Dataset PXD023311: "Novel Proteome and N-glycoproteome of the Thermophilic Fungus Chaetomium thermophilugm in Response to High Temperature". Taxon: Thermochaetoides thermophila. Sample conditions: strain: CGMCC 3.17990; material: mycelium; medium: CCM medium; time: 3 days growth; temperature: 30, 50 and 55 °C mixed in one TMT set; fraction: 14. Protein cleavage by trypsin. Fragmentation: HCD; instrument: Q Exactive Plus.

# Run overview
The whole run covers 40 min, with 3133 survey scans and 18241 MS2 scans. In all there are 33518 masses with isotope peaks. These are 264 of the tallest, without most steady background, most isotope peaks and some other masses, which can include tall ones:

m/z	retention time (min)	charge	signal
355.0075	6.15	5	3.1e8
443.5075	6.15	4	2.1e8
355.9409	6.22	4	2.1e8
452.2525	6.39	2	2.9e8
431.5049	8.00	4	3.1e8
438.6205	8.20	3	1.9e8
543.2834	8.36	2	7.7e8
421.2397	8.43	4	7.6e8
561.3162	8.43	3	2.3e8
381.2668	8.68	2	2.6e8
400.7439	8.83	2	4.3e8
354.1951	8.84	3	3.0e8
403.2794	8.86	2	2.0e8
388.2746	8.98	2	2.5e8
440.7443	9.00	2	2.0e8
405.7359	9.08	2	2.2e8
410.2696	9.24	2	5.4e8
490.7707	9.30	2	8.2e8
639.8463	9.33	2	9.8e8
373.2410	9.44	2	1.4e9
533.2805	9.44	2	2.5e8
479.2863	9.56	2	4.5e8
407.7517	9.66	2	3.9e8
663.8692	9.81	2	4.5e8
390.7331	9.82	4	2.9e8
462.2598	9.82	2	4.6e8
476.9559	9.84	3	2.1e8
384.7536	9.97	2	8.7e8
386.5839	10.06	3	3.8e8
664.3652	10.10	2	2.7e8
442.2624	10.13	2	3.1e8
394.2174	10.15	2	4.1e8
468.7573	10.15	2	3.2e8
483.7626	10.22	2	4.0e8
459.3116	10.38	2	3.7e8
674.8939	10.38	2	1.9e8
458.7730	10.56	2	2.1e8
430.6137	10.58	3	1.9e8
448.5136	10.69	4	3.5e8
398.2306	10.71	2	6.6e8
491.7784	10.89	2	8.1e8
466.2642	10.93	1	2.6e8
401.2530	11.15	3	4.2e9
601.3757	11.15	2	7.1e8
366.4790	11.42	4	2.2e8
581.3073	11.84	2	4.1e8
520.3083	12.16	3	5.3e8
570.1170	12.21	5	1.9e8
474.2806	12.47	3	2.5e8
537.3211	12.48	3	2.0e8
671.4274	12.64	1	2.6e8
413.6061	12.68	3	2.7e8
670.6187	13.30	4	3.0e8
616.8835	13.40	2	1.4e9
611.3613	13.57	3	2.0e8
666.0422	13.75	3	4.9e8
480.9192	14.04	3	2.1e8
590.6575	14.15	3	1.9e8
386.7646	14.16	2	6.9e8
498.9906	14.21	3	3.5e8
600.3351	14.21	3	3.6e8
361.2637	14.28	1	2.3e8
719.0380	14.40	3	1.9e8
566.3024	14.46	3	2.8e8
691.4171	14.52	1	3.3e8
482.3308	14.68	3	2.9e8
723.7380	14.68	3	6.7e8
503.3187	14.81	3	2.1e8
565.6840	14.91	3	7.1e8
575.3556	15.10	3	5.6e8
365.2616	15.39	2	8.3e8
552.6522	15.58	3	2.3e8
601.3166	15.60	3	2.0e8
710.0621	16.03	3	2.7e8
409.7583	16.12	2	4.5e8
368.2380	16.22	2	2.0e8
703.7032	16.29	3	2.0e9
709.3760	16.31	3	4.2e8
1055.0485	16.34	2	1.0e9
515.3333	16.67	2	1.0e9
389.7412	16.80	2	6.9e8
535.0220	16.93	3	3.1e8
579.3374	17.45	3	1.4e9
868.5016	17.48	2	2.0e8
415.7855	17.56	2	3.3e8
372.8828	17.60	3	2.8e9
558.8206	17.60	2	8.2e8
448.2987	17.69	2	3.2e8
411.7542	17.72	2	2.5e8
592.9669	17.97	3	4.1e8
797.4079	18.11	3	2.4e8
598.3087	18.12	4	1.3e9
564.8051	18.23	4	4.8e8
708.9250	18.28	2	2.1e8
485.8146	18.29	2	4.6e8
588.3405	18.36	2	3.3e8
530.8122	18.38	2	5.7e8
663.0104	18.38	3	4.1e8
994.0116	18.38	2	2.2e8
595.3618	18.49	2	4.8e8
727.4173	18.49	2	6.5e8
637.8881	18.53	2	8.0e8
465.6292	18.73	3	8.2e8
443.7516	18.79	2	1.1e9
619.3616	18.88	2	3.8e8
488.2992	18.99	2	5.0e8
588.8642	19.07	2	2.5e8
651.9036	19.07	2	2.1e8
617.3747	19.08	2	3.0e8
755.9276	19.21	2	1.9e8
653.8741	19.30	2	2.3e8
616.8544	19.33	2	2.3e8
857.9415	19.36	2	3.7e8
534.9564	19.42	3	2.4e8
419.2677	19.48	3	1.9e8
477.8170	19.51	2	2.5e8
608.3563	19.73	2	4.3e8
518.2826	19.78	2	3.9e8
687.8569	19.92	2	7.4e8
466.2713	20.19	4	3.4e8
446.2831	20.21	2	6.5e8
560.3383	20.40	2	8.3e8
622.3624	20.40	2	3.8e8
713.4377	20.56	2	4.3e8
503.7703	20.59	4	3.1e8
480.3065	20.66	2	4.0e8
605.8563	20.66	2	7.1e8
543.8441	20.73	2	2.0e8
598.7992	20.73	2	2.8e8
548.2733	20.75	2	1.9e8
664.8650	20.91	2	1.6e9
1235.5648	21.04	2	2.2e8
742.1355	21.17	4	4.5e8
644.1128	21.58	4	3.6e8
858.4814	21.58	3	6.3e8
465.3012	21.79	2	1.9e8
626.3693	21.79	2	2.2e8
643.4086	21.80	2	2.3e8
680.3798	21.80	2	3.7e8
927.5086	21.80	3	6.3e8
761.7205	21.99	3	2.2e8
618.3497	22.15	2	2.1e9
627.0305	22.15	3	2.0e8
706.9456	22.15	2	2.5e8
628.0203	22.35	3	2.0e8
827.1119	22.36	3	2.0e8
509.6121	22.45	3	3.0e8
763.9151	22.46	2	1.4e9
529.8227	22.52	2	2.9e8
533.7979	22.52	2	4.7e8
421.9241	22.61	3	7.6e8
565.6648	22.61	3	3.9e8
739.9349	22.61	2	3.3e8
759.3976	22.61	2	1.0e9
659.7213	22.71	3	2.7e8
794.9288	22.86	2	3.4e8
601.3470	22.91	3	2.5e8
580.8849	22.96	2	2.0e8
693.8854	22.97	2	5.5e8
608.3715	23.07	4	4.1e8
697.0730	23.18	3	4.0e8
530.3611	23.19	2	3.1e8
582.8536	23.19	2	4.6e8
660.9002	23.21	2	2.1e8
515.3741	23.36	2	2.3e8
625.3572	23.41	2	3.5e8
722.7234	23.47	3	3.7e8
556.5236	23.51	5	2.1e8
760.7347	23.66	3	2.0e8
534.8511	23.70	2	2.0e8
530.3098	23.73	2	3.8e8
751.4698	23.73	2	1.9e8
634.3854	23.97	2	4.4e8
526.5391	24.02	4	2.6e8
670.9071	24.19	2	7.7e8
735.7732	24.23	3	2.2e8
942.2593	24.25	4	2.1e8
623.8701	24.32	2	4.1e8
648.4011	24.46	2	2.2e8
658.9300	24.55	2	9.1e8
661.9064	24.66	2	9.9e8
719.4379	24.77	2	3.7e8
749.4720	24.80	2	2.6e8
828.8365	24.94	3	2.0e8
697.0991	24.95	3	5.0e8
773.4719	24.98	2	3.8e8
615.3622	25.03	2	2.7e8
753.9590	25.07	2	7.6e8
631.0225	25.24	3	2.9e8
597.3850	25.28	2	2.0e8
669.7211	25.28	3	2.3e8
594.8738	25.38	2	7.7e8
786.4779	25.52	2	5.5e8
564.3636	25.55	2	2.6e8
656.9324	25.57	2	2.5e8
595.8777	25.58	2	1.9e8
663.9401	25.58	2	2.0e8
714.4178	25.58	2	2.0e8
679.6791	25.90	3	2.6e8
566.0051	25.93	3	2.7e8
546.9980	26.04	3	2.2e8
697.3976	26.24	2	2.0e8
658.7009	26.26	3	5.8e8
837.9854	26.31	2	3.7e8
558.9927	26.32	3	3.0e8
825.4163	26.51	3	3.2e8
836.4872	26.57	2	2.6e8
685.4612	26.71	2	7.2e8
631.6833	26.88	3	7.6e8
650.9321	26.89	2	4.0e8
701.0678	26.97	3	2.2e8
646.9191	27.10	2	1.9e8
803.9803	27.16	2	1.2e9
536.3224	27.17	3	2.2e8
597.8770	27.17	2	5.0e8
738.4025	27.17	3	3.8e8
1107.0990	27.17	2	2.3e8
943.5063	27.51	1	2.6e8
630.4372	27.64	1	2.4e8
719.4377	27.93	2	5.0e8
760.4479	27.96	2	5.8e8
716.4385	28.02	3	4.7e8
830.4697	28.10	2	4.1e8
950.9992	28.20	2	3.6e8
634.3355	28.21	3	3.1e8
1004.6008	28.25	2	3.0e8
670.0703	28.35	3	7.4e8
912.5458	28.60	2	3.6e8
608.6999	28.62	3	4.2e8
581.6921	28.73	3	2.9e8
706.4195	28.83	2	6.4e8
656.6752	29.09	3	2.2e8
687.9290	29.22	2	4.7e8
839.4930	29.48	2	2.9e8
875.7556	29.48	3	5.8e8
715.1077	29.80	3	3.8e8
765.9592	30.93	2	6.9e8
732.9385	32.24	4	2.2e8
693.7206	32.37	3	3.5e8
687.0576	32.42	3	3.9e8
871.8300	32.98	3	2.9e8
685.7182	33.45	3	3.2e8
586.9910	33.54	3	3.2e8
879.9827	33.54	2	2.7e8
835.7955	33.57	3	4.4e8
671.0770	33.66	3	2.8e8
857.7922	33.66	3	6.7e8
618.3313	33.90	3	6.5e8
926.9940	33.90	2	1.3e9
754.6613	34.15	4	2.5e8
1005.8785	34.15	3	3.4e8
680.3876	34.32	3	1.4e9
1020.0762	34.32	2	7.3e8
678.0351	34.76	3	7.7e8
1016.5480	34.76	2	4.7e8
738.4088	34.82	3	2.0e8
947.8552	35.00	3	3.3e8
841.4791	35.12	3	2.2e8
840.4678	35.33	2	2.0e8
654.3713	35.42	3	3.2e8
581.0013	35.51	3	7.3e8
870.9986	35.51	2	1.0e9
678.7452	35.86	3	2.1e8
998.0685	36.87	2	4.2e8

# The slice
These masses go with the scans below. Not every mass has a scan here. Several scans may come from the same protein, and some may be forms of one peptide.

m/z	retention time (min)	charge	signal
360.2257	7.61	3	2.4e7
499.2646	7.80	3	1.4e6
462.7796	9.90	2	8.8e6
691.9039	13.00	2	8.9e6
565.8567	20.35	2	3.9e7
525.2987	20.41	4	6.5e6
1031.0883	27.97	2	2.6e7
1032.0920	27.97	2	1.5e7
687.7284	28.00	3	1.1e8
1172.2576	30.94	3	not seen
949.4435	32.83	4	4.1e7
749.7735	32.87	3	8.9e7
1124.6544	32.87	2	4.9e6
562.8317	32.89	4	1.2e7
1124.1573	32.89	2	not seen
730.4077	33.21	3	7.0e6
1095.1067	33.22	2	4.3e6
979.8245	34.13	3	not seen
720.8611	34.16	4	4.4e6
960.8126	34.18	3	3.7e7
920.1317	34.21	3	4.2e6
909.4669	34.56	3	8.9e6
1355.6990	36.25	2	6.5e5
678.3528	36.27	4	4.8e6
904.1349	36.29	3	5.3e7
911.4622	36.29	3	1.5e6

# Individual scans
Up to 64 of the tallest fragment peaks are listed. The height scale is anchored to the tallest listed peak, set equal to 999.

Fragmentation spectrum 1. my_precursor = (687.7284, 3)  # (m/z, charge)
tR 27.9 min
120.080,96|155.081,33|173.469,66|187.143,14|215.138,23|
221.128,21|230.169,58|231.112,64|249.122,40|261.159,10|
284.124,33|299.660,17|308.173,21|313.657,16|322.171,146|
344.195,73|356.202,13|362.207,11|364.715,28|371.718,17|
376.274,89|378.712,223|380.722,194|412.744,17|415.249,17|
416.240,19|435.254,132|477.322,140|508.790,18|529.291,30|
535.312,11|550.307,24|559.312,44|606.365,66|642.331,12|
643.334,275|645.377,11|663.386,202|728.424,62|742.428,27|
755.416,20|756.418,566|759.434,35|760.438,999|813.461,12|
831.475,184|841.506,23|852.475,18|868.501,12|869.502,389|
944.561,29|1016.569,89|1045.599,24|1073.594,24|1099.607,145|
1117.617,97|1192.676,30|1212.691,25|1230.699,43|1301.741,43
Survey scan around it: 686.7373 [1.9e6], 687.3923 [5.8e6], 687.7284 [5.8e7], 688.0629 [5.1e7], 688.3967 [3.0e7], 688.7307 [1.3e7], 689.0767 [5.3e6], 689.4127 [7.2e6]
Match: [TMT6plex]-GQNNLIFTLAPGETK[TMT6plex] 99%
Protein: Allergen Asp f 4 (CTHT_0055620, G0SC22, Chaetomium thermophilum)
Ions assigned:
120.08,imm F
155.08,internal-PG
187.14,internal-TL-CO
215.14,internal-TL
221.13,internal-FT-CO
230.17,intact tag
231.11,internal-FT-H2O
249.12,internal-FT
261.16,internal-IF
284.12,internal-PGE
344.20,internal-IFT-H2O
362.21,internal-IFT
371.72,y5-H2O++
376.27,y1
380.72,y5++
415.25,b2
416.24,y6++
477.32,y2
529.29,b3
606.37,y3
643.33,b4
645.38,y4-H2O
663.39,y4
728.42,a5
742.43,y5-H2O
756.42,b5
760.44,y5
813.46,y6-H2O
831.48,y6
841.51,a6
852.48,b6-NH3
869.50,b6
944.56,y7
1016.57,b7
1045.60,y8
1099.61,b8-H2O
1117.62,b8
1192.68,y9
1212.69,b9-H2O
1230.70,b9
1301.74,b10

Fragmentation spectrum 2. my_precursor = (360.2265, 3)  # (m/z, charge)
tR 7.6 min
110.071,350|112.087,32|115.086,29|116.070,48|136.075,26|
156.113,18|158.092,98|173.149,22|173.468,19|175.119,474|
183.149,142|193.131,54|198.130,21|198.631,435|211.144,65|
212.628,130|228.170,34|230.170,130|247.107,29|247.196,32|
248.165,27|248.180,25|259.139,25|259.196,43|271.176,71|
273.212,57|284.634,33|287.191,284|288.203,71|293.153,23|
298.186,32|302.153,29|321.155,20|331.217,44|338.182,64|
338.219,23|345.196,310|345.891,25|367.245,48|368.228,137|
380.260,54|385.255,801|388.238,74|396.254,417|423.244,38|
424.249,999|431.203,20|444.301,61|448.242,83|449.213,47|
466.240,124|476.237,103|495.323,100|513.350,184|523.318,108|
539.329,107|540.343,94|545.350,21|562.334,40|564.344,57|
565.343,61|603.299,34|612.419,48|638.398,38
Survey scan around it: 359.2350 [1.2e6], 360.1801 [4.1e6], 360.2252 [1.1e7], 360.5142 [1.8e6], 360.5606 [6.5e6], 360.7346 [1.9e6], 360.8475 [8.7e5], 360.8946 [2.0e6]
Match: [TMT6plex]-GGPPPRLR 75%; or something unlisted 25%
Protein: DUF8004 domain-containing protein (CTHT_0017630, G0S2L3, Chaetomium thermophilum), if the peptide is right
Ions assigned:
112.09,imm R-NH3
158.09,y1-NH3
175.12,y1
230.17,intact tag
259.20,a1
271.18,y2-NH3
287.19,b1
288.20,y2
368.23,y6++
388.24,y7-NH3++
444.30,y3
638.40,y5

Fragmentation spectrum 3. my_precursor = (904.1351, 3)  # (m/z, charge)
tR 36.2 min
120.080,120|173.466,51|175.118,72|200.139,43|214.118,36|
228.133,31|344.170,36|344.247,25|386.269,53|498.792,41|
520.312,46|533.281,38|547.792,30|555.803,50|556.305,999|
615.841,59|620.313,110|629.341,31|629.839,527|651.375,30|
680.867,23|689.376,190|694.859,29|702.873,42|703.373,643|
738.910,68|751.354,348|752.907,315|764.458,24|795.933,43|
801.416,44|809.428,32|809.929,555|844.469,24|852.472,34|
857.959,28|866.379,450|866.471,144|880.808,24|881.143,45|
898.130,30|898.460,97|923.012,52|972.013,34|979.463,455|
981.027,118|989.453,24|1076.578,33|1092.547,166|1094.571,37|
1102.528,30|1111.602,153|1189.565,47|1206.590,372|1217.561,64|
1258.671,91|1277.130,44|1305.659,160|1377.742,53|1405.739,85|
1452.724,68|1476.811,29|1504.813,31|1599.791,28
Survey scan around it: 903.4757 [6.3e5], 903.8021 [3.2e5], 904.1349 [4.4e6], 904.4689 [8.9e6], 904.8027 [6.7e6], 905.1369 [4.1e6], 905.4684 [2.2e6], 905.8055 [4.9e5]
Match: [TMT6plex]-RPGQLTNDFFVNLLDMSTAWR 99%
Protein: Catalase-peroxidase (katG, G0SFS6, Chaetomium thermophilum)
Ions assigned:
120.08,imm F
175.12,y1
200.14,internal-NL-CO
214.12,internal-VN
228.13,internal-NL
344.17,y2-NH3
386.27,b1
498.79,b7++
533.28,y4
547.79,b8-NH3++
556.31,b8++
620.31,y5
629.84,b9++
651.38,b4-NH3
694.86,b10-NH3++
703.37,b10++
751.35,y6
752.91,b11++
764.46,b5-NH3
801.42,b12-NH3++
809.93,b12++
857.96,b13-NH3++
866.38,y7
866.47,b13++
898.13,prec-H2O+++
898.46,prec-NH3+++
923.01,b14++
972.01,b15-NH3++
979.46,y8
1092.55,y9
1094.57,b8-NH3
1111.60,b8
1189.57,y10-NH3
1206.59,y10
1258.67,b9
1305.66,y11
1377.74,a10
1405.74,b10
1452.72,y12
1476.81,a11
1504.81,b11
1599.79,y13

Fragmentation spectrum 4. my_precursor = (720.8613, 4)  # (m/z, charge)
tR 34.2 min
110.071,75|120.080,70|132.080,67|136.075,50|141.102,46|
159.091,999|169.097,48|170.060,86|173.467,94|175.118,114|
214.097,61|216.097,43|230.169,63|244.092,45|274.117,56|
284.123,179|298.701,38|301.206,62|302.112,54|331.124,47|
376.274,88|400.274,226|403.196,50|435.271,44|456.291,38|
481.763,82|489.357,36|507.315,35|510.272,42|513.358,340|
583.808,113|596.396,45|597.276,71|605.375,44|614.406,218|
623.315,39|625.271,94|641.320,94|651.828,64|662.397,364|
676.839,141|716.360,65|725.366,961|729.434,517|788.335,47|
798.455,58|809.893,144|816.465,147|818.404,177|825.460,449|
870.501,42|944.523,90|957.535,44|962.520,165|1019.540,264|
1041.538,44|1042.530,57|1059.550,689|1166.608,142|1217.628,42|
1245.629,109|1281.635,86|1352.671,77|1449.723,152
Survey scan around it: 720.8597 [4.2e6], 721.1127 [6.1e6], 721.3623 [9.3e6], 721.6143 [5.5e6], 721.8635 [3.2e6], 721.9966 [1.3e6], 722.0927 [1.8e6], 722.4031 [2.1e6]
Match: [TMT6plex]-AVLTDSQDWWPADFGHYGGLFIR 99%
Protein: Catalase-peroxidase (katG, G0SFS6, Chaetomium thermophilum)
Ions assigned:
110.07,imm H
120.08,imm F
136.08,imm Y
141.10,internal-PA-CO
159.09,imm W
169.10,internal-PA
175.12,y1
216.10,internal-SQ
230.17,intact tag
244.09,internal-QD
274.12,internal-DW-CO
284.12,internal-PAD
301.21,b1
302.11,internal-DW
331.12,internal-DSQ
400.27,b2
435.27,y3
481.76,y8++
510.27,y9++
513.36,b3
583.81,y10++
596.40,b4-H2O
605.38,y5
614.41,b4
625.27,internal-PADFGH
641.32,y11++
662.40,y6
676.84,y12++
716.36,prec-H2O++++
725.37,y13++
729.43,b5
798.46,b6-H2O
809.89,y14-NH3++
816.47,b6
818.40,y14++
825.46,y7
944.52,b7
962.52,y8
1019.54,y9
1041.54,b8-H2O
1042.53,b8-NH3
1059.55,b8
1166.61,y10
1217.63,a9
1245.63,b9
1281.64,y11
1352.67,y12
1449.72,y13

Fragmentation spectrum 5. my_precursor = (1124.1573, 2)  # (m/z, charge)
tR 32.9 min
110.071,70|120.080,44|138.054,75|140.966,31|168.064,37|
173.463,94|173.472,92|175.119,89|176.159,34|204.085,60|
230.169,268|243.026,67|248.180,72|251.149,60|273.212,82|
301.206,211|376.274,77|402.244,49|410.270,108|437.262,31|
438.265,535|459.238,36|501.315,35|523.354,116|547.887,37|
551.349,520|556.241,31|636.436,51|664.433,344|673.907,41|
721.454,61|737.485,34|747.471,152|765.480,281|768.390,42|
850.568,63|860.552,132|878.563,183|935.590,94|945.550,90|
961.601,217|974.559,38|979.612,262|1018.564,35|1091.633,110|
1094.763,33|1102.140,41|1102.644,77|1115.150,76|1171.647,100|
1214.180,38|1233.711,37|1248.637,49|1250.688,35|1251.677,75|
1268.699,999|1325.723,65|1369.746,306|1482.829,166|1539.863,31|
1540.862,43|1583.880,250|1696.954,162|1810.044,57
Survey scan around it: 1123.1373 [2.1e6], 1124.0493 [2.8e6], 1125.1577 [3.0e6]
Match: [TMT6plex]-AHLLTLTPPEMTVLVGGLR 99%
Protein: Catalase-peroxidase (katG, G0SFS6, Chaetomium thermophilum)
Ions assigned:
110.07,imm H
175.12,y1
230.17,intact tag
251.15,internal-HL
273.21,a1
301.21,b1
402.24,y4
410.27,a2
438.27,b2
501.32,y5
523.35,a3
551.35,b3
556.24,internal-PPEMT
636.44,a4
664.43,b4
737.49,a5
747.47,b5-H2O
765.48,b5
850.57,a6
860.55,b6-H2O
878.56,b6
945.55,y9
961.60,b7-H2O
979.61,b7
1115.15,prec-H2O++
1171.65,y11
1250.69,y12-H2O
1251.68,y12-NH3
1268.70,y12
1369.75,y13
1482.83,y14
1583.88,y15
1696.95,y16
1810.04,y17

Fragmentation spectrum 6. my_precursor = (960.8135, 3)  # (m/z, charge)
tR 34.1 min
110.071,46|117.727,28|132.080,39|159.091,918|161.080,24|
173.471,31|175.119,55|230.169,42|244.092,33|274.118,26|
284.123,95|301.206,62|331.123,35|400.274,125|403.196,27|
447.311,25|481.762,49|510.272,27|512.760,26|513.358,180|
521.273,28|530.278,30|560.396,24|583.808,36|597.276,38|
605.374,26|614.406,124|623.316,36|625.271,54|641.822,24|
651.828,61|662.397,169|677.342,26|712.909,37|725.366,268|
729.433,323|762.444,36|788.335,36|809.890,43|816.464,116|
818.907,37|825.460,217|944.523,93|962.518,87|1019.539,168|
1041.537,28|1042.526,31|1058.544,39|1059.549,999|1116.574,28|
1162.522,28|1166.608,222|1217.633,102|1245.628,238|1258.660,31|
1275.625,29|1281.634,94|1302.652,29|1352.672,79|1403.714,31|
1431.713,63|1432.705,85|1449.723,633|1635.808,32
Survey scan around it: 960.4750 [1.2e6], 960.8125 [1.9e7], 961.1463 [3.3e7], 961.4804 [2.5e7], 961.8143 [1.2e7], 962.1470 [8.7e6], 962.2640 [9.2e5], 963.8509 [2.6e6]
The same neutral mass as scan 4, in a different charge state and at about the same time. Recurring here: that scan's y9, y9++, y10, y10++, y11, y12, y13 and y13++.
Match: [TMT6plex]-AVLTDSQDWWPADFGHYGGLFIR 99%
Protein: Catalase-peroxidase (katG, G0SFS6, Chaetomium thermophilum)
Ions assigned:
110.07,imm H
159.09,imm W
175.12,y1
230.17,intact tag
244.09,internal-QD
284.12,internal-PAD
301.21,b1
331.12,internal-DSQ
400.27,b2
481.76,y8++
510.27,y9++
513.36,b3
583.81,y10++
605.37,y5
614.41,b4
625.27,internal-PADFGH
662.40,y6
725.37,y13++
729.43,b5
809.89,y14-NH3++
816.46,b6
825.46,y7
944.52,b7
962.52,y8
1019.54,y9
1041.54,b8-H2O
1042.53,b8-NH3
1059.55,b8
1166.61,y10
1217.63,a9
1245.63,b9
1281.63,y11
1352.67,y12
1403.71,a10
1431.71,b10
1432.71,y13-NH3
1449.72,y13
1635.81,y14

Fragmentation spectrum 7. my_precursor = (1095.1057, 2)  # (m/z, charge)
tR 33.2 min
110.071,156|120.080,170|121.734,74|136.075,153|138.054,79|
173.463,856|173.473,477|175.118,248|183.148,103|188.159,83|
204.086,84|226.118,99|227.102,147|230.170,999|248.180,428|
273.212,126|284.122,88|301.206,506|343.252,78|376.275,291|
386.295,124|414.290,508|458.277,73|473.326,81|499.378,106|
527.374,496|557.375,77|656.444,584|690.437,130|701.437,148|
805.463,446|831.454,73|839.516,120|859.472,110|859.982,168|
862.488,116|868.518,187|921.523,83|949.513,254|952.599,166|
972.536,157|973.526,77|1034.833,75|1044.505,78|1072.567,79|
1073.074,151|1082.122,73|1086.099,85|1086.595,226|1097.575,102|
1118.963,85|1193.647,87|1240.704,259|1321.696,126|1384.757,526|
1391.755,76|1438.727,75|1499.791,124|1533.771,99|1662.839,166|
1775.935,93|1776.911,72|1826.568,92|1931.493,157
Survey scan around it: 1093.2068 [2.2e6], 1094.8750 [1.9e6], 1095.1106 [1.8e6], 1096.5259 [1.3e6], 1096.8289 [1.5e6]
Match: [TMT6plex]-AILYDGSPFQPDVGILVR 99%
Protein: Putative acetoacetyl-CoA protein (CTHT_0029310, G0S843, Chaetomium thermophilum)
Ions assigned:
120.08,imm F
136.08,imm Y
175.12,y1
226.12,internal-QP
230.17,intact tag
273.21,a1
301.21,b1
386.30,a2
414.29,b2
499.38,a3
527.37,b3
557.38,y5
656.44,y6
690.44,b4
805.46,b5
862.49,b6
868.52,y8
921.52,a7
949.51,b7
1086.10,prec-H2O++
1086.60,prec-NH3++
1193.65,b9
1240.70,y11
1321.70,b10
1384.76,y13
1499.79,y14
1533.77,b12
1662.84,y15
1775.94,y16

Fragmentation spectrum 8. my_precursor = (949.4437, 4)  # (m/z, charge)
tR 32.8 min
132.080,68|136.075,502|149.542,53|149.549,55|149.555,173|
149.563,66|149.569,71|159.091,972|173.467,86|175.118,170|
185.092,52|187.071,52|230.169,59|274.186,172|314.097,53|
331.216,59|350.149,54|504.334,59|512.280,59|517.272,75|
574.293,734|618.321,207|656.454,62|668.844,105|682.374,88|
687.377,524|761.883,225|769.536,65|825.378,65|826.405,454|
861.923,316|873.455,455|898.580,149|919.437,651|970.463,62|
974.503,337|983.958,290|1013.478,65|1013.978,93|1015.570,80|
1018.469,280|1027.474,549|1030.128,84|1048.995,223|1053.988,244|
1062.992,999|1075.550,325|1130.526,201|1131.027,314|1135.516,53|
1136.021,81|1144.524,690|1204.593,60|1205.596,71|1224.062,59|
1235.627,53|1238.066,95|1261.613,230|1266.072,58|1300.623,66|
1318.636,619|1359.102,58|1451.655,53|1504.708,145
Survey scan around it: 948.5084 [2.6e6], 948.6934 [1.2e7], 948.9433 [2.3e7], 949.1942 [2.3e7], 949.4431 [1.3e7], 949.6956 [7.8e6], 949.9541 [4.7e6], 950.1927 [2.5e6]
Match: [TMT6plex]-TFGFAGGRPDTWEADESAYWGGETTWLGNEVR selected as M+3 99%
Protein: Catalase-peroxidase (katG, G0SFS6, Chaetomium thermophilum)
Ions assigned:
136.08,imm Y
159.09,imm W
175.12,y1
187.07,internal-AD
230.17,intact tag
274.19,y2
331.22,b1
350.15,internal-YW
512.28,b8++
517.27,y4
574.29,y5
618.32,b10++
668.84,b11++
682.37,b4
687.38,y6
761.88,b12++
826.41,b13++
861.92,b14++
873.46,y7
919.44,b15++
974.50,y8
983.96,b16++
1018.47,b17-H2O++
1027.47,b17++
1053.99,b18-H2O++
1062.99,b18++
1075.55,y9
1144.52,b19++
1204.59,y10
1205.60,y10 isotope
1235.63,b10
1261.61,y11
1266.07,b21++
1300.62,y12-H2O
1318.64,y12
1359.10,b23++
1504.71,y13

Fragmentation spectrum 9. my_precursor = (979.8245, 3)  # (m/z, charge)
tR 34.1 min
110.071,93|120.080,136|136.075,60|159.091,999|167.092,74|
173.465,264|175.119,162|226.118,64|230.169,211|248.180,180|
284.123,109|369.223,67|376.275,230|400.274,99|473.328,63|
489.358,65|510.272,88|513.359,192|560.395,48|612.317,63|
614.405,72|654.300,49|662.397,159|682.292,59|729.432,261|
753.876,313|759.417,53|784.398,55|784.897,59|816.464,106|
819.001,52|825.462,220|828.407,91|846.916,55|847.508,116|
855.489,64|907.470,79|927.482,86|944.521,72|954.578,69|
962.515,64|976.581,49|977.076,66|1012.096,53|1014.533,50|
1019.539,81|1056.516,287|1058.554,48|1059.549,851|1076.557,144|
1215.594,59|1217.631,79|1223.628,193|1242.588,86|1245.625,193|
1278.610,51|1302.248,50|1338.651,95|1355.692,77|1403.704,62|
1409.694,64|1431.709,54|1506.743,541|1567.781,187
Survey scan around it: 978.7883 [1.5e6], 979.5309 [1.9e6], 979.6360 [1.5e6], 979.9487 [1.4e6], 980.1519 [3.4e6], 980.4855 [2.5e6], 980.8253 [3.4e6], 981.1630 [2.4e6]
Against scan 6, the neutral mass is about 57.03 Da heavier. The peaks in common include that scan's b6, b7, b8, b9, b10, y1, y6 and y7. Shifted by that mass, divided by the ion's charge: that scan's y8 to 1019.54, y8++ to 510.27, y9 to 1076.56, y10 to 1223.63, y10++ to 612.32.
Match: [TMT6plex]-AVLTDSQDWWPADFGH[Carbamidomethyl]YGGLFIR 75%; or something unlisted 25%
Protein: Catalase-peroxidase (katG, G0SFS6, Chaetomium thermophilum), if the peptide is right
Ions assigned:
110.07,imm H
120.08,imm F
136.08,imm Y
159.09,imm W
175.12,y1
230.17,intact tag
284.12,internal-PAD
400.27,b2
510.27,y8++
513.36,b3
612.32,y10++
614.41,b4
662.40,y6
682.29,internal-PADFGH[Carbamidomethyl]
729.43,b5
753.88,y13++
816.46,b6
825.46,y7
846.92,y14++
944.52,b7
1019.54,y8
1059.55,b8
1076.56,y9
1217.63,a9
1223.63,y10
1245.63,b9
1338.65,y11
1403.70,a10
1409.69,y12
1431.71,b10
1506.74,y13

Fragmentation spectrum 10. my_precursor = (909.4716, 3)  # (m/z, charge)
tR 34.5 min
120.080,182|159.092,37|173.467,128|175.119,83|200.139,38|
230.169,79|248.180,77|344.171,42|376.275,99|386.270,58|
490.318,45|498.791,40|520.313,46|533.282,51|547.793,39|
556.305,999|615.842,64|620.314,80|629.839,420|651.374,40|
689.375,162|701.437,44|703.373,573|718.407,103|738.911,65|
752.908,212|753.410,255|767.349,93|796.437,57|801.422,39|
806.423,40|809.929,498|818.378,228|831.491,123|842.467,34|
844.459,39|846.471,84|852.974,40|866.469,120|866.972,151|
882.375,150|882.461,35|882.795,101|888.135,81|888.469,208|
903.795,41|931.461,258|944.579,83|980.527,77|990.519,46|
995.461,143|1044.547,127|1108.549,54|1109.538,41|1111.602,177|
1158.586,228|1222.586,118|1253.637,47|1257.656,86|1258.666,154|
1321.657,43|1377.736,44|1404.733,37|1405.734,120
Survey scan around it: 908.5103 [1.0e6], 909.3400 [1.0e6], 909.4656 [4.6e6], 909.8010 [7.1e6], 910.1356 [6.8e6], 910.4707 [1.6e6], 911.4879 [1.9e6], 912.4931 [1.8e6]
Relative to scan 3, the neutral mass is about 16.01 Da heavier. The peaks in common include that scan's b10, b10++, b11++, b12++, b13++, y1, y4 and y5. Shifted by that mass: that scan's y6 to 767.35, y7 to 882.38, y8 to 995.46, y9 to 1108.55, y10 to 1222.59.
Match: [TMT6plex]-RPGQLTNDFFVNLLDM[Oxidation]STAWR 90%
Protein: Catalase-peroxidase (katG, G0SFS6, Chaetomium thermophilum)
Ions assigned:
120.08,imm F
159.09,imm W
175.12,y1
230.17,intact tag
344.17,y2-NH3
386.27,b1
498.79,b7++
533.28,y4
547.79,b8-NH3++
556.31,b8++
620.31,y5
629.84,b9++
651.37,b4-NH3
703.37,b10++
752.91,b11++
753.41,b11++ isotope
767.35,y6
801.42,b12-NH3++
809.93,b12++
818.38,y7-CH4SO
866.47,b13++
866.97,b13++ isotope
882.38,y7
888.14,prec-CH4SO+++
888.47,prec-CH4SO+++ isotope
903.80,prec-NH3+++
931.46,y8-CH4SO
980.53,b15++
995.46,y8
1044.55,y9-CH4SO
1108.55,y9
1111.60,b8
1158.59,y10-CH4SO
1222.59,y10
1257.66,y11-CH4SO
1258.67,b9
1321.66,y11
1377.74,a10
1405.73,b10

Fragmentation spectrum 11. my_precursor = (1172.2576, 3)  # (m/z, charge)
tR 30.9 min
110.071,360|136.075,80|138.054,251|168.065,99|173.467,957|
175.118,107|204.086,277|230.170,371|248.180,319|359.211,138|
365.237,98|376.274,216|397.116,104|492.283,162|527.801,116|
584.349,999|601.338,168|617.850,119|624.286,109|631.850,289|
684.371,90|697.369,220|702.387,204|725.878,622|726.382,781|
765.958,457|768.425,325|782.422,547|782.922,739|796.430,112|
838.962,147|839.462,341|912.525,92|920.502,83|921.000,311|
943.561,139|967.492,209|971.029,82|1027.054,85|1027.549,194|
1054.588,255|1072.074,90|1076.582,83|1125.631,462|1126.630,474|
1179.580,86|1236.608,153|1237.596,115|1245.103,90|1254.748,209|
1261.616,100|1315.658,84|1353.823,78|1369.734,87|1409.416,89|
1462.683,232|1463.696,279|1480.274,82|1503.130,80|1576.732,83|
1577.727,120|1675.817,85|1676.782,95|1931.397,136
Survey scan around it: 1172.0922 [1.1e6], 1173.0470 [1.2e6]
Match: [TMT6plex]-ELETPLAAAHMGLIYVNPEGPDGNPDPVAAAR 99%
Protein: Catalase-peroxidase (katG, G0SFS6, Chaetomium thermophilum)
Ions assigned:
110.07,imm H
136.08,imm Y
175.12,y1
230.17,intact tag
359.21,b1
584.35,y6
601.34,b3
631.85,b10++
684.37,b4-H2O
697.37,b11++
702.39,b4
725.88,b12++
726.38,b12++ isotope
782.42,b13++
782.92,b13++ isotope
796.43,y8
838.96,b14++
912.53,b6
920.50,b15++
967.49,y10
1027.05,b17++
1027.55,b17++ isotope
1054.59,b8
1125.63,b9
1126.63,b9 isotope
1179.58,y12
1462.68,y15
1463.70,y15 isotope
1576.73,y16
1577.73,y16 isotope
1675.82,y17

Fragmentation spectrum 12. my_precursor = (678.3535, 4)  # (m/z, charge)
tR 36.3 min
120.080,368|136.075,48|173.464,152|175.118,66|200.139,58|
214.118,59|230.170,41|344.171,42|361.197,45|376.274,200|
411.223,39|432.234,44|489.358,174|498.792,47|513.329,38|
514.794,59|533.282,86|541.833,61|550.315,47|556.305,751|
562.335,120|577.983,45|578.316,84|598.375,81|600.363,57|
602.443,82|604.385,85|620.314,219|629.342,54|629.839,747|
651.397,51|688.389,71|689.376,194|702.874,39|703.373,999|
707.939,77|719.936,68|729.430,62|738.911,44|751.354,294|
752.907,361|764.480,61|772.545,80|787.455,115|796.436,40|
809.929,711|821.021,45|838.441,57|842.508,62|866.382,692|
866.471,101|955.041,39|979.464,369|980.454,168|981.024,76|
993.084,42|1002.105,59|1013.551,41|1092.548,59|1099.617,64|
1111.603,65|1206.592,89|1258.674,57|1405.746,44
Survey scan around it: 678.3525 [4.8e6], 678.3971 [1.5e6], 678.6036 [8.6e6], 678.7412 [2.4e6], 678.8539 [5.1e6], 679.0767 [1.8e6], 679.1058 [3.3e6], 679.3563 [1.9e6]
The same neutral mass as scan 3, in a different charge state and at about the same time. Recurring here: scan 3's y1, y4, y5, y6, y7, y8, y9 and y10.
Match: [TMT6plex]-RPGQLTNDFFVNLLDMSTAWR 99%
Protein: Catalase-peroxidase (katG, G0SFS6, Chaetomium thermophilum)
Ions assigned:
120.08,imm F
175.12,y1
214.12,internal-VN
230.17,intact tag
344.17,y2-NH3
361.20,y2
432.23,y3
498.79,b7++
533.28,y4
556.31,b8++
620.31,y5
629.84,b9++
703.37,b10++
751.35,y6
752.91,b11++
809.93,b12++
866.38,y7
866.47,b13++
979.46,y8
1092.55,y9
1111.60,b8
1206.59,y10
1258.67,b9
1405.75,b10
Probably co-isolated: [TMT6plex]-AVISELEGAYGLLIK[TMT6plex], 3+, precursor 678.74. Ions: y1 376.27, y2 489.36, y3 602.44, b5 729.43, y5 772.55, b9 1099.62

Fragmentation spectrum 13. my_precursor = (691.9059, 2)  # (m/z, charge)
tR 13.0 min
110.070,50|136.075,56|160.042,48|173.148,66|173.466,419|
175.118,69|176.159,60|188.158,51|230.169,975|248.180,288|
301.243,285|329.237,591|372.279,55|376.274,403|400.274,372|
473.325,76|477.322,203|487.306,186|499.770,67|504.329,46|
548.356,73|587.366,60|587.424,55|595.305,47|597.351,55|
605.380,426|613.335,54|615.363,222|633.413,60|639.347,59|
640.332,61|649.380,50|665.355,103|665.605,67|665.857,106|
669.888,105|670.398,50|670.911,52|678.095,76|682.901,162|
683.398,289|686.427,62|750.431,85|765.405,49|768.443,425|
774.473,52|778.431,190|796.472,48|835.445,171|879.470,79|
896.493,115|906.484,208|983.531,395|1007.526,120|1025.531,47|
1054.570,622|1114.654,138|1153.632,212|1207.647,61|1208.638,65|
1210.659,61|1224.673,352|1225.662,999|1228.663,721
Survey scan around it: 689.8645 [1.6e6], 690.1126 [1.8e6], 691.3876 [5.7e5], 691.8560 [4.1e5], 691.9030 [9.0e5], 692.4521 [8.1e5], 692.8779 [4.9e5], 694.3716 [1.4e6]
Match: [TMT6plex]-VASQYGATK[TMT6plex] 99%
Protein: Putative acetoacetyl-CoA protein (CTHT_0029310, G0S843, Chaetomium thermophilum)
Ions assigned:
136.08,imm Y
230.17,intact tag
301.24,a1
329.24,b1
372.28,a2
376.27,y1
400.27,b2
477.32,y2
487.31,b3
548.36,y3
587.37,y4-H2O
597.35,b4-H2O
605.38,y4
615.36,b4
682.90,prec-H2O++
750.43,y5-H2O
768.44,y5
778.43,b5
835.45,b6
879.47,y6-NH3
896.49,y6
906.48,b7
983.53,y7
1007.53,b8
1054.57,y8

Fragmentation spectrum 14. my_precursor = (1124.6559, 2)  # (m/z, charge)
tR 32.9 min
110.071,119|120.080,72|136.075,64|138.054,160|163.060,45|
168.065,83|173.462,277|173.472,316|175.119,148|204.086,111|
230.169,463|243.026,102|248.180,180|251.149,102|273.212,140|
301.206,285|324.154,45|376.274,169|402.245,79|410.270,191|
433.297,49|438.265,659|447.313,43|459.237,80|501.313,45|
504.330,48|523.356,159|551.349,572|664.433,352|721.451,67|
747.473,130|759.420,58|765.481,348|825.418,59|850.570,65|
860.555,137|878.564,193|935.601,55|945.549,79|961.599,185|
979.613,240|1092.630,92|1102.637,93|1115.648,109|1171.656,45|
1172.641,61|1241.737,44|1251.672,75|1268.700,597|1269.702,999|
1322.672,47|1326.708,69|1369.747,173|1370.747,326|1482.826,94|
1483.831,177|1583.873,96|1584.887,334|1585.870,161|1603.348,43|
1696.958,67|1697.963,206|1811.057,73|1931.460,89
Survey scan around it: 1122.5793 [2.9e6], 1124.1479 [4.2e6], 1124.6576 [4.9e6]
Match: [TMT6plex]-AHLLTLTPPEMTVLVGGLR selected as M+1 99%
Protein: Catalase-peroxidase (katG, G0SFS6, Chaetomium thermophilum)
Ions assigned:
110.07,imm H
175.12,y1
230.17,intact tag
251.15,internal-HL
273.21,a1
301.21,b1
324.15,internal-PPE
402.25,y4
410.27,a2
438.27,b2
501.31,y5
523.36,a3
551.35,b3
664.43,b4
747.47,b5-H2O
765.48,b5
850.57,a6
860.56,b6-H2O
878.56,b6
945.55,y9
961.60,b7-H2O
979.61,b7
1115.65,prec-NH3++
1171.66,y11
1251.67,y12-NH3
1268.70,y12
1269.70,y12 isotope
1369.75,y13
1370.75,y13 isotope
1482.83,y14
1483.83,y14 isotope
1583.87,y15
1584.89,y15 isotope
1696.96,y16
1697.96,y16 isotope

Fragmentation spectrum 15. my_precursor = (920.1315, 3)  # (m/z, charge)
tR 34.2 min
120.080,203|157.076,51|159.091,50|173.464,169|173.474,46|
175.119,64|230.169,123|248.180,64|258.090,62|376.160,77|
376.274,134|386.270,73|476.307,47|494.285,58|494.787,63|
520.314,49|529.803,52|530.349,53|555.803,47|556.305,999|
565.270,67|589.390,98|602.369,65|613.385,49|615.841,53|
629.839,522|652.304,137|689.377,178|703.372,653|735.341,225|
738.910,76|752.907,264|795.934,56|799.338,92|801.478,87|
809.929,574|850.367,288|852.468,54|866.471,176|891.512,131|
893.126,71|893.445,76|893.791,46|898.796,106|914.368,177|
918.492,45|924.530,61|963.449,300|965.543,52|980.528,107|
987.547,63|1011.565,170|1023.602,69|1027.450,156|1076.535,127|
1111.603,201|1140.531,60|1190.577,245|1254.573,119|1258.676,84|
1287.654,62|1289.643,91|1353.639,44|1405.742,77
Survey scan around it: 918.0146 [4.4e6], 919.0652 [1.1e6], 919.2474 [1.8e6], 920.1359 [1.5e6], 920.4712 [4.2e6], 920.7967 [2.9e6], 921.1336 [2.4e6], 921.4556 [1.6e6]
Against scan 10, the neutral mass is about 31.98 Da heavier. Recurring here: scan 10's b9++, b10, b10++, b11++, b12++, b13++, b15++ and y1. Moved by the same mass: scan 10's y4 to 565.27, y5 to 652.30, y6 to 799.34, y7 to 914.37, y8 to 1027.45.
Match: [TMT6plex]-RPGQLTNDFFVNLLDM[Oxidation]STAW[Dioxidation]R 90%
Protein: Catalase-peroxidase (katG, G0SFS6, Chaetomium thermophilum)
Ions assigned:
120.08,imm F
159.09,imm W
175.12,y1
230.17,intact tag
376.16,y2-NH3
386.27,b1
556.31,b8++
565.27,y4
629.84,b9++
652.30,y5
703.37,b10++
735.34,y6-CH4SO
752.91,b11++
799.34,y6
809.93,b12++
850.37,y7-CH4SO
866.47,b13++
898.80,prec-CH4SO+++
914.37,y7
963.45,y8-CH4SO
980.53,b15++
1027.45,y8
1076.54,y9-CH4SO
1111.60,b8
1140.53,y9
1190.58,y10-CH4SO
1254.57,y10
1258.68,b9
1289.64,y11-CH4SO
1353.64,y11
1405.74,b10

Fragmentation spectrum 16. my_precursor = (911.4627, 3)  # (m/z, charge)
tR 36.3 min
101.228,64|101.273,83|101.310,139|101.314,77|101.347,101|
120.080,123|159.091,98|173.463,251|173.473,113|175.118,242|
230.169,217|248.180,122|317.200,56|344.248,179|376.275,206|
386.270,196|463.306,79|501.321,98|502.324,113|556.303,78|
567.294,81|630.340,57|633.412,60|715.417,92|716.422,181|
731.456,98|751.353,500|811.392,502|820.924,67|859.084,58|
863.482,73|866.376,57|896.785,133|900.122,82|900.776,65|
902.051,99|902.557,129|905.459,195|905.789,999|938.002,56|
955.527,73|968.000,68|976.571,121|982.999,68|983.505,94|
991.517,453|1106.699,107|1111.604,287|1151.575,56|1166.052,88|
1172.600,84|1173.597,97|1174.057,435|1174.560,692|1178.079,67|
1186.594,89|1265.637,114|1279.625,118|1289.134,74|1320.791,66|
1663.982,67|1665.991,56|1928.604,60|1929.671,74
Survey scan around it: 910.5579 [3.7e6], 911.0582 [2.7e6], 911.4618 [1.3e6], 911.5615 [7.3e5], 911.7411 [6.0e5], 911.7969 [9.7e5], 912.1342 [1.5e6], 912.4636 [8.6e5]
Match: unidentified

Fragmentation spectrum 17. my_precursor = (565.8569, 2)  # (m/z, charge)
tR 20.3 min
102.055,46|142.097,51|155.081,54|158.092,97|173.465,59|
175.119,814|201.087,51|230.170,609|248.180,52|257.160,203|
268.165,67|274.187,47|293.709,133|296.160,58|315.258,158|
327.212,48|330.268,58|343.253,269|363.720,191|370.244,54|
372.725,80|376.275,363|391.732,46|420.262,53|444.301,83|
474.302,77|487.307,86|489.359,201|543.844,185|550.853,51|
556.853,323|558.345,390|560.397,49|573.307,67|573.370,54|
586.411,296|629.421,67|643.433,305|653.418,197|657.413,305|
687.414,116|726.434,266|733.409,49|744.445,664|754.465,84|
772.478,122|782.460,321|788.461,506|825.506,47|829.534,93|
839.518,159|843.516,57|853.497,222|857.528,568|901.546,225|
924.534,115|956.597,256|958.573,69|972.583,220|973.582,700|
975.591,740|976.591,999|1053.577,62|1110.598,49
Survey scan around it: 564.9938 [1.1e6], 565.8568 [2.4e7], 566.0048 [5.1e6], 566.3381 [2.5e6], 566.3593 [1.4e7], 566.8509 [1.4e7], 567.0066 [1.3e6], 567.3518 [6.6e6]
Match: [TMT6plex]-LTNVSLVR 99%
Protein: Ribosome maturation protein SDO1 (CTHT_0026450, G0S6J6, Chaetomium thermophilum)
Ions assigned:
158.09,y1-NH3
175.12,y1
230.17,intact tag
257.16,y2-NH3
274.19,y2
315.26,a1
343.25,b1
370.24,y3-NH3
444.30,b2
474.30,y4
556.85,prec-H2O++
558.35,b3
573.37,y5
629.42,a4
657.41,b4
687.41,y6
726.43,b5-H2O
744.45,b5
788.46,y7
829.53,a6
839.52,b6-H2O
857.53,b6
956.60,b7

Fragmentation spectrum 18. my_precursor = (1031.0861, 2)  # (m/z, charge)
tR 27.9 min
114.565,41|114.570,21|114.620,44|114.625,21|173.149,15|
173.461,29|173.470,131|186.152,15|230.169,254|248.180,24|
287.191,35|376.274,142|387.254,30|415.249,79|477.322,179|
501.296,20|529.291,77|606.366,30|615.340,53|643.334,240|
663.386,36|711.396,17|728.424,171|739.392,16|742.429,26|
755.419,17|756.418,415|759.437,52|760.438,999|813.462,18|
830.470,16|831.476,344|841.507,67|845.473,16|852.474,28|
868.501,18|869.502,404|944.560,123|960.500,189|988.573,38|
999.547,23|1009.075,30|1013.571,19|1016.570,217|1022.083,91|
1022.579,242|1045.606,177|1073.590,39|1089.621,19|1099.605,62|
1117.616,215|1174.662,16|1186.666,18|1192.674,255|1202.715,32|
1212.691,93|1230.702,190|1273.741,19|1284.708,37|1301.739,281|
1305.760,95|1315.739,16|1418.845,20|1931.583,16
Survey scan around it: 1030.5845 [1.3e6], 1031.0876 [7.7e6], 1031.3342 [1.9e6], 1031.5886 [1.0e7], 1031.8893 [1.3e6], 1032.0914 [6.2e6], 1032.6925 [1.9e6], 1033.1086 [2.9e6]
Same neutral mass as scan 1, at another charge and at about the same time. The peaks in common include scan 1's y2, y3, y4, y5, y6, y7, y8 and y9.
Match: [TMT6plex]-GQNNLIFTLAPGETK[TMT6plex] 99%
Protein: Allergen Asp f 4 (CTHT_0055620, G0SC22, Chaetomium thermophilum)
Ions assigned:
230.17,intact tag
287.19,b1
376.27,y1
387.25,a2
415.25,b2
477.32,y2
501.30,a3
529.29,b3
606.37,y3
615.34,a4
643.33,b4
663.39,y4
728.42,a5
739.39,b5-NH3
742.43,y5-H2O
756.42,b5
760.44,y5
813.46,y6-H2O
831.48,y6
841.51,a6
852.47,b6-NH3
869.50,b6
944.56,y7
988.57,a7
999.55,b7-NH3
1016.57,b7
1022.08,prec-H2O++
1022.58,prec-NH3++
1045.61,y8
1089.62,a8
1099.61,b8-H2O
1117.62,b8
1174.66,y9-H2O
1192.67,y9
1202.72,a9
1212.69,b9-H2O
1230.70,b9
1273.74,a10
1284.71,b10-NH3
1301.74,b10
1305.76,y10
1418.85,y11

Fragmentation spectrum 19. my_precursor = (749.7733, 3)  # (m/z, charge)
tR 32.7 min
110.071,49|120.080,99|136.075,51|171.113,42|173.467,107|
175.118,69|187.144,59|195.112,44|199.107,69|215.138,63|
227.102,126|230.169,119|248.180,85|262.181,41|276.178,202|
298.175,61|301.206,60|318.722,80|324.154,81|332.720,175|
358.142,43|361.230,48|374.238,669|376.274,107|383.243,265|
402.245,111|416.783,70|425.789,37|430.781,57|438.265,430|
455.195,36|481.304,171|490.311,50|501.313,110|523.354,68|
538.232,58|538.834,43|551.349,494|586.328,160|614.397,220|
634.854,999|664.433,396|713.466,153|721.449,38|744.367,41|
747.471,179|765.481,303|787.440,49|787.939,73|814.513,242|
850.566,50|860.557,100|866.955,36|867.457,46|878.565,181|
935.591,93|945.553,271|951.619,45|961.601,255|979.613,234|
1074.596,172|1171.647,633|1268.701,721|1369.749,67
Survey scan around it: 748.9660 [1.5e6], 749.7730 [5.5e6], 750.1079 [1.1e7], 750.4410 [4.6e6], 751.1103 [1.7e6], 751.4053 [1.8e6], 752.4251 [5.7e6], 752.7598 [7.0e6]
Same neutral mass as scan 5, in a different charge state and at about the same time. The peaks in common include scan 5's b7, y1, y4, y5, y9, y11, y12 and y13.
Match: [TMT6plex]-AHLLTLTPPEMTVLVGGLR 99%
Protein: Catalase-peroxidase (katG, G0SFS6, Chaetomium thermophilum)
Ions assigned:
110.07,imm H
171.11,internal-GL
175.12,y1
187.14,internal-LT-CO
195.11,internal-PP
199.11,internal-TP
215.14,internal-LT
227.10,internal-PE
230.17,intact tag
276.18,b3++
301.21,b1
324.15,internal-PPE
332.72,b4++
358.14,internal-PEM
374.24,b5-H2O++
383.24,b5++
402.25,y4
430.78,b6-H2O++
438.27,b2
455.20,internal-PPEM
481.30,b7-H2O++
490.31,b7++
501.31,y5
523.35,a3
538.83,b8++
551.35,b3
586.33,y11++
614.40,y6
634.85,y12++
664.43,b4
713.47,y7
747.47,b5-H2O
765.48,b5
814.51,y8
850.57,a6
860.56,b6-H2O
878.57,b6
945.55,y9
951.62,a7
961.60,b7-H2O
979.61,b7
1074.60,y10
1171.65,y11
1268.70,y12
1369.75,y13

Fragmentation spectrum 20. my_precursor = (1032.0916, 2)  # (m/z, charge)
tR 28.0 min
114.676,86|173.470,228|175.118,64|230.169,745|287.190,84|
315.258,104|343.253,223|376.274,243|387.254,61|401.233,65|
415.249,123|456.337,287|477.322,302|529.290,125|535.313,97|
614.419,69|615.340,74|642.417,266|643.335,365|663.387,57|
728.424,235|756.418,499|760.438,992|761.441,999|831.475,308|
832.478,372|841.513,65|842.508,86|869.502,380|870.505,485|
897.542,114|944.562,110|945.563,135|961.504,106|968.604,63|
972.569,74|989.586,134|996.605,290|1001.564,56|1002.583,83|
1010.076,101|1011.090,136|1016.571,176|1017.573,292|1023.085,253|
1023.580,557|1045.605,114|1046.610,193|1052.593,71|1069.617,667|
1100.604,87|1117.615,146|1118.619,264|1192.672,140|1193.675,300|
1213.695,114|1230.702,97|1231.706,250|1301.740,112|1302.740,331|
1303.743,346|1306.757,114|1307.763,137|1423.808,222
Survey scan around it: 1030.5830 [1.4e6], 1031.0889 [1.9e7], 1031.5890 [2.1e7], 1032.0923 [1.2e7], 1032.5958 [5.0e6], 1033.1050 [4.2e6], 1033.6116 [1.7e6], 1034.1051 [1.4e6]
Match: [TMT6plex]-GQNNLIFTLAPGETK[TMT6plex] selected as M+2 99%
Protein: Allergen Asp f 4 (CTHT_0055620, G0SC22, Chaetomium thermophilum)
Ions assigned:
230.17,intact tag
287.19,b1
376.27,y1
387.25,a2
415.25,b2
477.32,y2
529.29,b3
615.34,a4
643.34,b4
663.39,y4
728.42,a5
756.42,b5
760.44,y5
761.44,y5 isotope
831.48,y6
832.48,y6 isotope
841.51,a6
869.50,b6
870.51,b6 isotope
944.56,y7
945.56,y7 isotope
1016.57,b7
1017.57,b7 isotope
1045.61,y8
1046.61,y8 isotope
1117.62,b8
1118.62,b8 isotope
1192.67,y9
1193.68,y9 isotope
1230.70,b9
1231.71,b9 isotope
1301.74,b10
1302.74,b10 isotope
1303.74,b10 2nd isotope

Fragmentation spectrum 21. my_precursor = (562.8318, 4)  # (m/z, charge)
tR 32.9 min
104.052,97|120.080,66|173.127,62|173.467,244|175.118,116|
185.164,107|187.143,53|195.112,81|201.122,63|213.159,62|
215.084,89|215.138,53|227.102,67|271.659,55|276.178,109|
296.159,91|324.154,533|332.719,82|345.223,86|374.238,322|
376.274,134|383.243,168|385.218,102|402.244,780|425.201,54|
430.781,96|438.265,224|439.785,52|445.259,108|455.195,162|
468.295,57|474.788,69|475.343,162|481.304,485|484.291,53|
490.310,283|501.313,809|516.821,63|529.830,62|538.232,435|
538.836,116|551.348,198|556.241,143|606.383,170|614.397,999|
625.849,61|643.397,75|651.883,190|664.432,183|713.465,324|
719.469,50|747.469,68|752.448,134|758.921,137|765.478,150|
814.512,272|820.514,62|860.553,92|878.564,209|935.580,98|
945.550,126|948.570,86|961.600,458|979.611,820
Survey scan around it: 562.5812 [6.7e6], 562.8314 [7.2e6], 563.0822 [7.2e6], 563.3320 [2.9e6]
Match: [TMT6plex]-AHLLTLTPPEMTVLVGGLR selected as M+1 99%
Protein: Catalase-peroxidase (katG, G0SFS6, Chaetomium thermophilum)
Ions assigned:
104.05,imm M
173.13,internal-TV-CO
175.12,y1
185.16,internal-VL-CO
187.14,internal-LT-CO
195.11,internal-PP
201.12,internal-TV
213.16,internal-VL
215.14,internal-LT
227.10,internal-PE
276.18,b3++
296.16,internal-TPP
324.15,internal-PPE
332.72,b4++
345.22,y3
374.24,b5-H2O++
383.24,b5++
385.22,y4-NH3
402.24,y4
425.20,internal-TPPE
430.78,b6-H2O++
438.27,b2
439.79,b6++
455.20,internal-PPEM
481.30,b7-H2O++
484.29,y5-NH3
490.31,b7++
501.31,y5
529.83,b8-H2O++
538.84,b8++
551.35,b3
556.24,internal-PPEMT
614.40,y6
625.85,y12-H2O++
651.88,b10++
664.43,b4
713.47,y7
747.47,b5-H2O
758.92,b12-H2O++
765.48,b5
814.51,y8
860.55,b6-H2O
878.56,b6
945.55,y9
961.60,b7-H2O
979.61,b7

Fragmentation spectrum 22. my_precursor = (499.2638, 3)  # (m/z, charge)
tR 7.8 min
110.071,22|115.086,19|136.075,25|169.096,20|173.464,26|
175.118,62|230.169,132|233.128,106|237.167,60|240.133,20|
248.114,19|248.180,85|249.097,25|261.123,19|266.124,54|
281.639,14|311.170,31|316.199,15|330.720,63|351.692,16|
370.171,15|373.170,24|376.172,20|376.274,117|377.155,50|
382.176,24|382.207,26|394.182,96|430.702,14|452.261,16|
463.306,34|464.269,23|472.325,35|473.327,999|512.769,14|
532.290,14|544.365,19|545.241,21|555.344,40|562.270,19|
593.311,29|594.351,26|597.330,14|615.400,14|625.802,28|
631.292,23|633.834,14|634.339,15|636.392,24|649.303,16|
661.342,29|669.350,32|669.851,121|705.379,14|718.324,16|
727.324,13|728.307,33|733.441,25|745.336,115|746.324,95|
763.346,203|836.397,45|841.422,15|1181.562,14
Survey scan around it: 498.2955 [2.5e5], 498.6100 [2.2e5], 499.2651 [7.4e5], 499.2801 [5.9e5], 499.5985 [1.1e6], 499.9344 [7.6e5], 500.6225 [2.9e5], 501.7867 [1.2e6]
Match: QHQPASNPYPK[TMT6plex] 99%
Protein: Catalase-peroxidase (katG, G0SFS6, Chaetomium thermophilum)
Ions assigned:
110.07,imm H
136.08,imm Y
169.10,internal-PA
230.17,intact tag
233.13,internal-PY-CO
237.17,y2++
248.11,b2-H2O
249.10,b2-NH3
261.12,internal-PY
266.12,b2
281.64,b5++
370.17,internal-PASN
373.17,b7-H2O++
376.17,b3-H2O
376.27,y1
377.16,b3-NH3
382.18,b7++
394.18,b3
430.70,b8++
473.33,y2
545.24,b5-NH3
562.27,b5
631.29,b6-H2O
636.39,y3
649.30,b6
733.44,y4
745.34,b7-H2O
746.32,b7-NH3
763.35,b7

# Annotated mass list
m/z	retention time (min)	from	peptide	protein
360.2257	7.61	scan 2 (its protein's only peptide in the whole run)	[TMT6plex]-GGPPPRLR (uncertain)	DUF8004 domain-containing protein (G0S2L3), if the peptide is right (rests on one peptide)
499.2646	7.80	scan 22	QHQPASNPYPK[TMT6plex]	katG
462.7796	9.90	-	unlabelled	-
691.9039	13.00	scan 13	[TMT6plex]-VASQYGATK[TMT6plex]	Putative acetoacetyl-CoA protein (G0S843)
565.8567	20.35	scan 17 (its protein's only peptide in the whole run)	[TMT6plex]-LTNVSLVR	Ribosome maturation protein SDO1 (G0S6J6) (rests on one peptide)
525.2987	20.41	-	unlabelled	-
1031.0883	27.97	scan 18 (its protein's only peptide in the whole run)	[TMT6plex]-GQNNLIFTLAPGETK[TMT6plex]	Allergen Asp f 4 (G0SC22) (rests on one peptide)
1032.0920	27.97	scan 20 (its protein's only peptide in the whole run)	[TMT6plex]-GQNNLIFTLAPGETK[TMT6plex] selected as M+2	Allergen Asp f 4 (G0SC22) (rests on one peptide)
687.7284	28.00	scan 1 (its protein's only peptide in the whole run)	[TMT6plex]-GQNNLIFTLAPGETK[TMT6plex]	Allergen Asp f 4 (G0SC22) (rests on one peptide)
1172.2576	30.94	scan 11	[TMT6plex]-ELETPLAAAHMGLIYVNPEGPDGNPDPVAAAR	katG
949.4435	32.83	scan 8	[TMT6plex]-TFGFAGGRPDTWEADESAYWGGETTWLGNEVR selected as M+3	katG
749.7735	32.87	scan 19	[TMT6plex]-AHLLTLTPPEMTVLVGGLR	katG
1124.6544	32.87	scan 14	[TMT6plex]-AHLLTLTPPEMTVLVGGLR selected as M+1	katG
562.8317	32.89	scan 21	[TMT6plex]-AHLLTLTPPEMTVLVGGLR selected as M+1	katG
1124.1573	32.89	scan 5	[TMT6plex]-AHLLTLTPPEMTVLVGGLR	katG
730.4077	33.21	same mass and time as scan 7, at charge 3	[TMT6plex]-AILYDGSPFQPDVGILVR	Putative acetoacetyl-CoA protein (G0S843)
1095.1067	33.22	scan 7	[TMT6plex]-AILYDGSPFQPDVGILVR	Putative acetoacetyl-CoA protein (G0S843)
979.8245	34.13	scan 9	[TMT6plex]-AVLTDSQDWWPADFGH[Carbamidomethyl]YGGLFIR (uncertain)	katG, if the peptide is right
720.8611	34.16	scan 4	[TMT6plex]-AVLTDSQDWWPADFGHYGGLFIR	katG
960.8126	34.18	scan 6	[TMT6plex]-AVLTDSQDWWPADFGHYGGLFIR	katG
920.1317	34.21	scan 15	[TMT6plex]-RPGQLTNDFFVNLLDM[Oxidation]STAW[Dioxidation]R	katG
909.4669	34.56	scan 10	[TMT6plex]-RPGQLTNDFFVNLLDM[Oxidation]STAWR	katG
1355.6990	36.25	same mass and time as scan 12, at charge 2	[TMT6plex]-RPGQLTNDFFVNLLDMSTAWR	katG
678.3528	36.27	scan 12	[TMT6plex]-RPGQLTNDFFVNLLDMSTAWR	katG
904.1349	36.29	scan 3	[TMT6plex]-RPGQLTNDFFVNLLDMSTAWR	katG
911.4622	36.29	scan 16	unlabelled	-

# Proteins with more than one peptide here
- Scans 3, 4, 5, 6, 8, 10, 11, 12, 14, 15, 19, 21 and 22: 6 peptides of Catalase-peroxidase (katG, G0SFS6, Chaetomium thermophilum). These scans cover residues 33-43, 65-87, 163-194, 204-235, 596-614 and 631-651 of its 723 residues. Scan 9 may belong here too.
- Scans 7 and 13: 2 peptides of Putative acetoacetyl-CoA protein (CTHT_0029310, G0S843, Chaetomium thermophilum). These scans cover residues 366-392 of its 670 residues.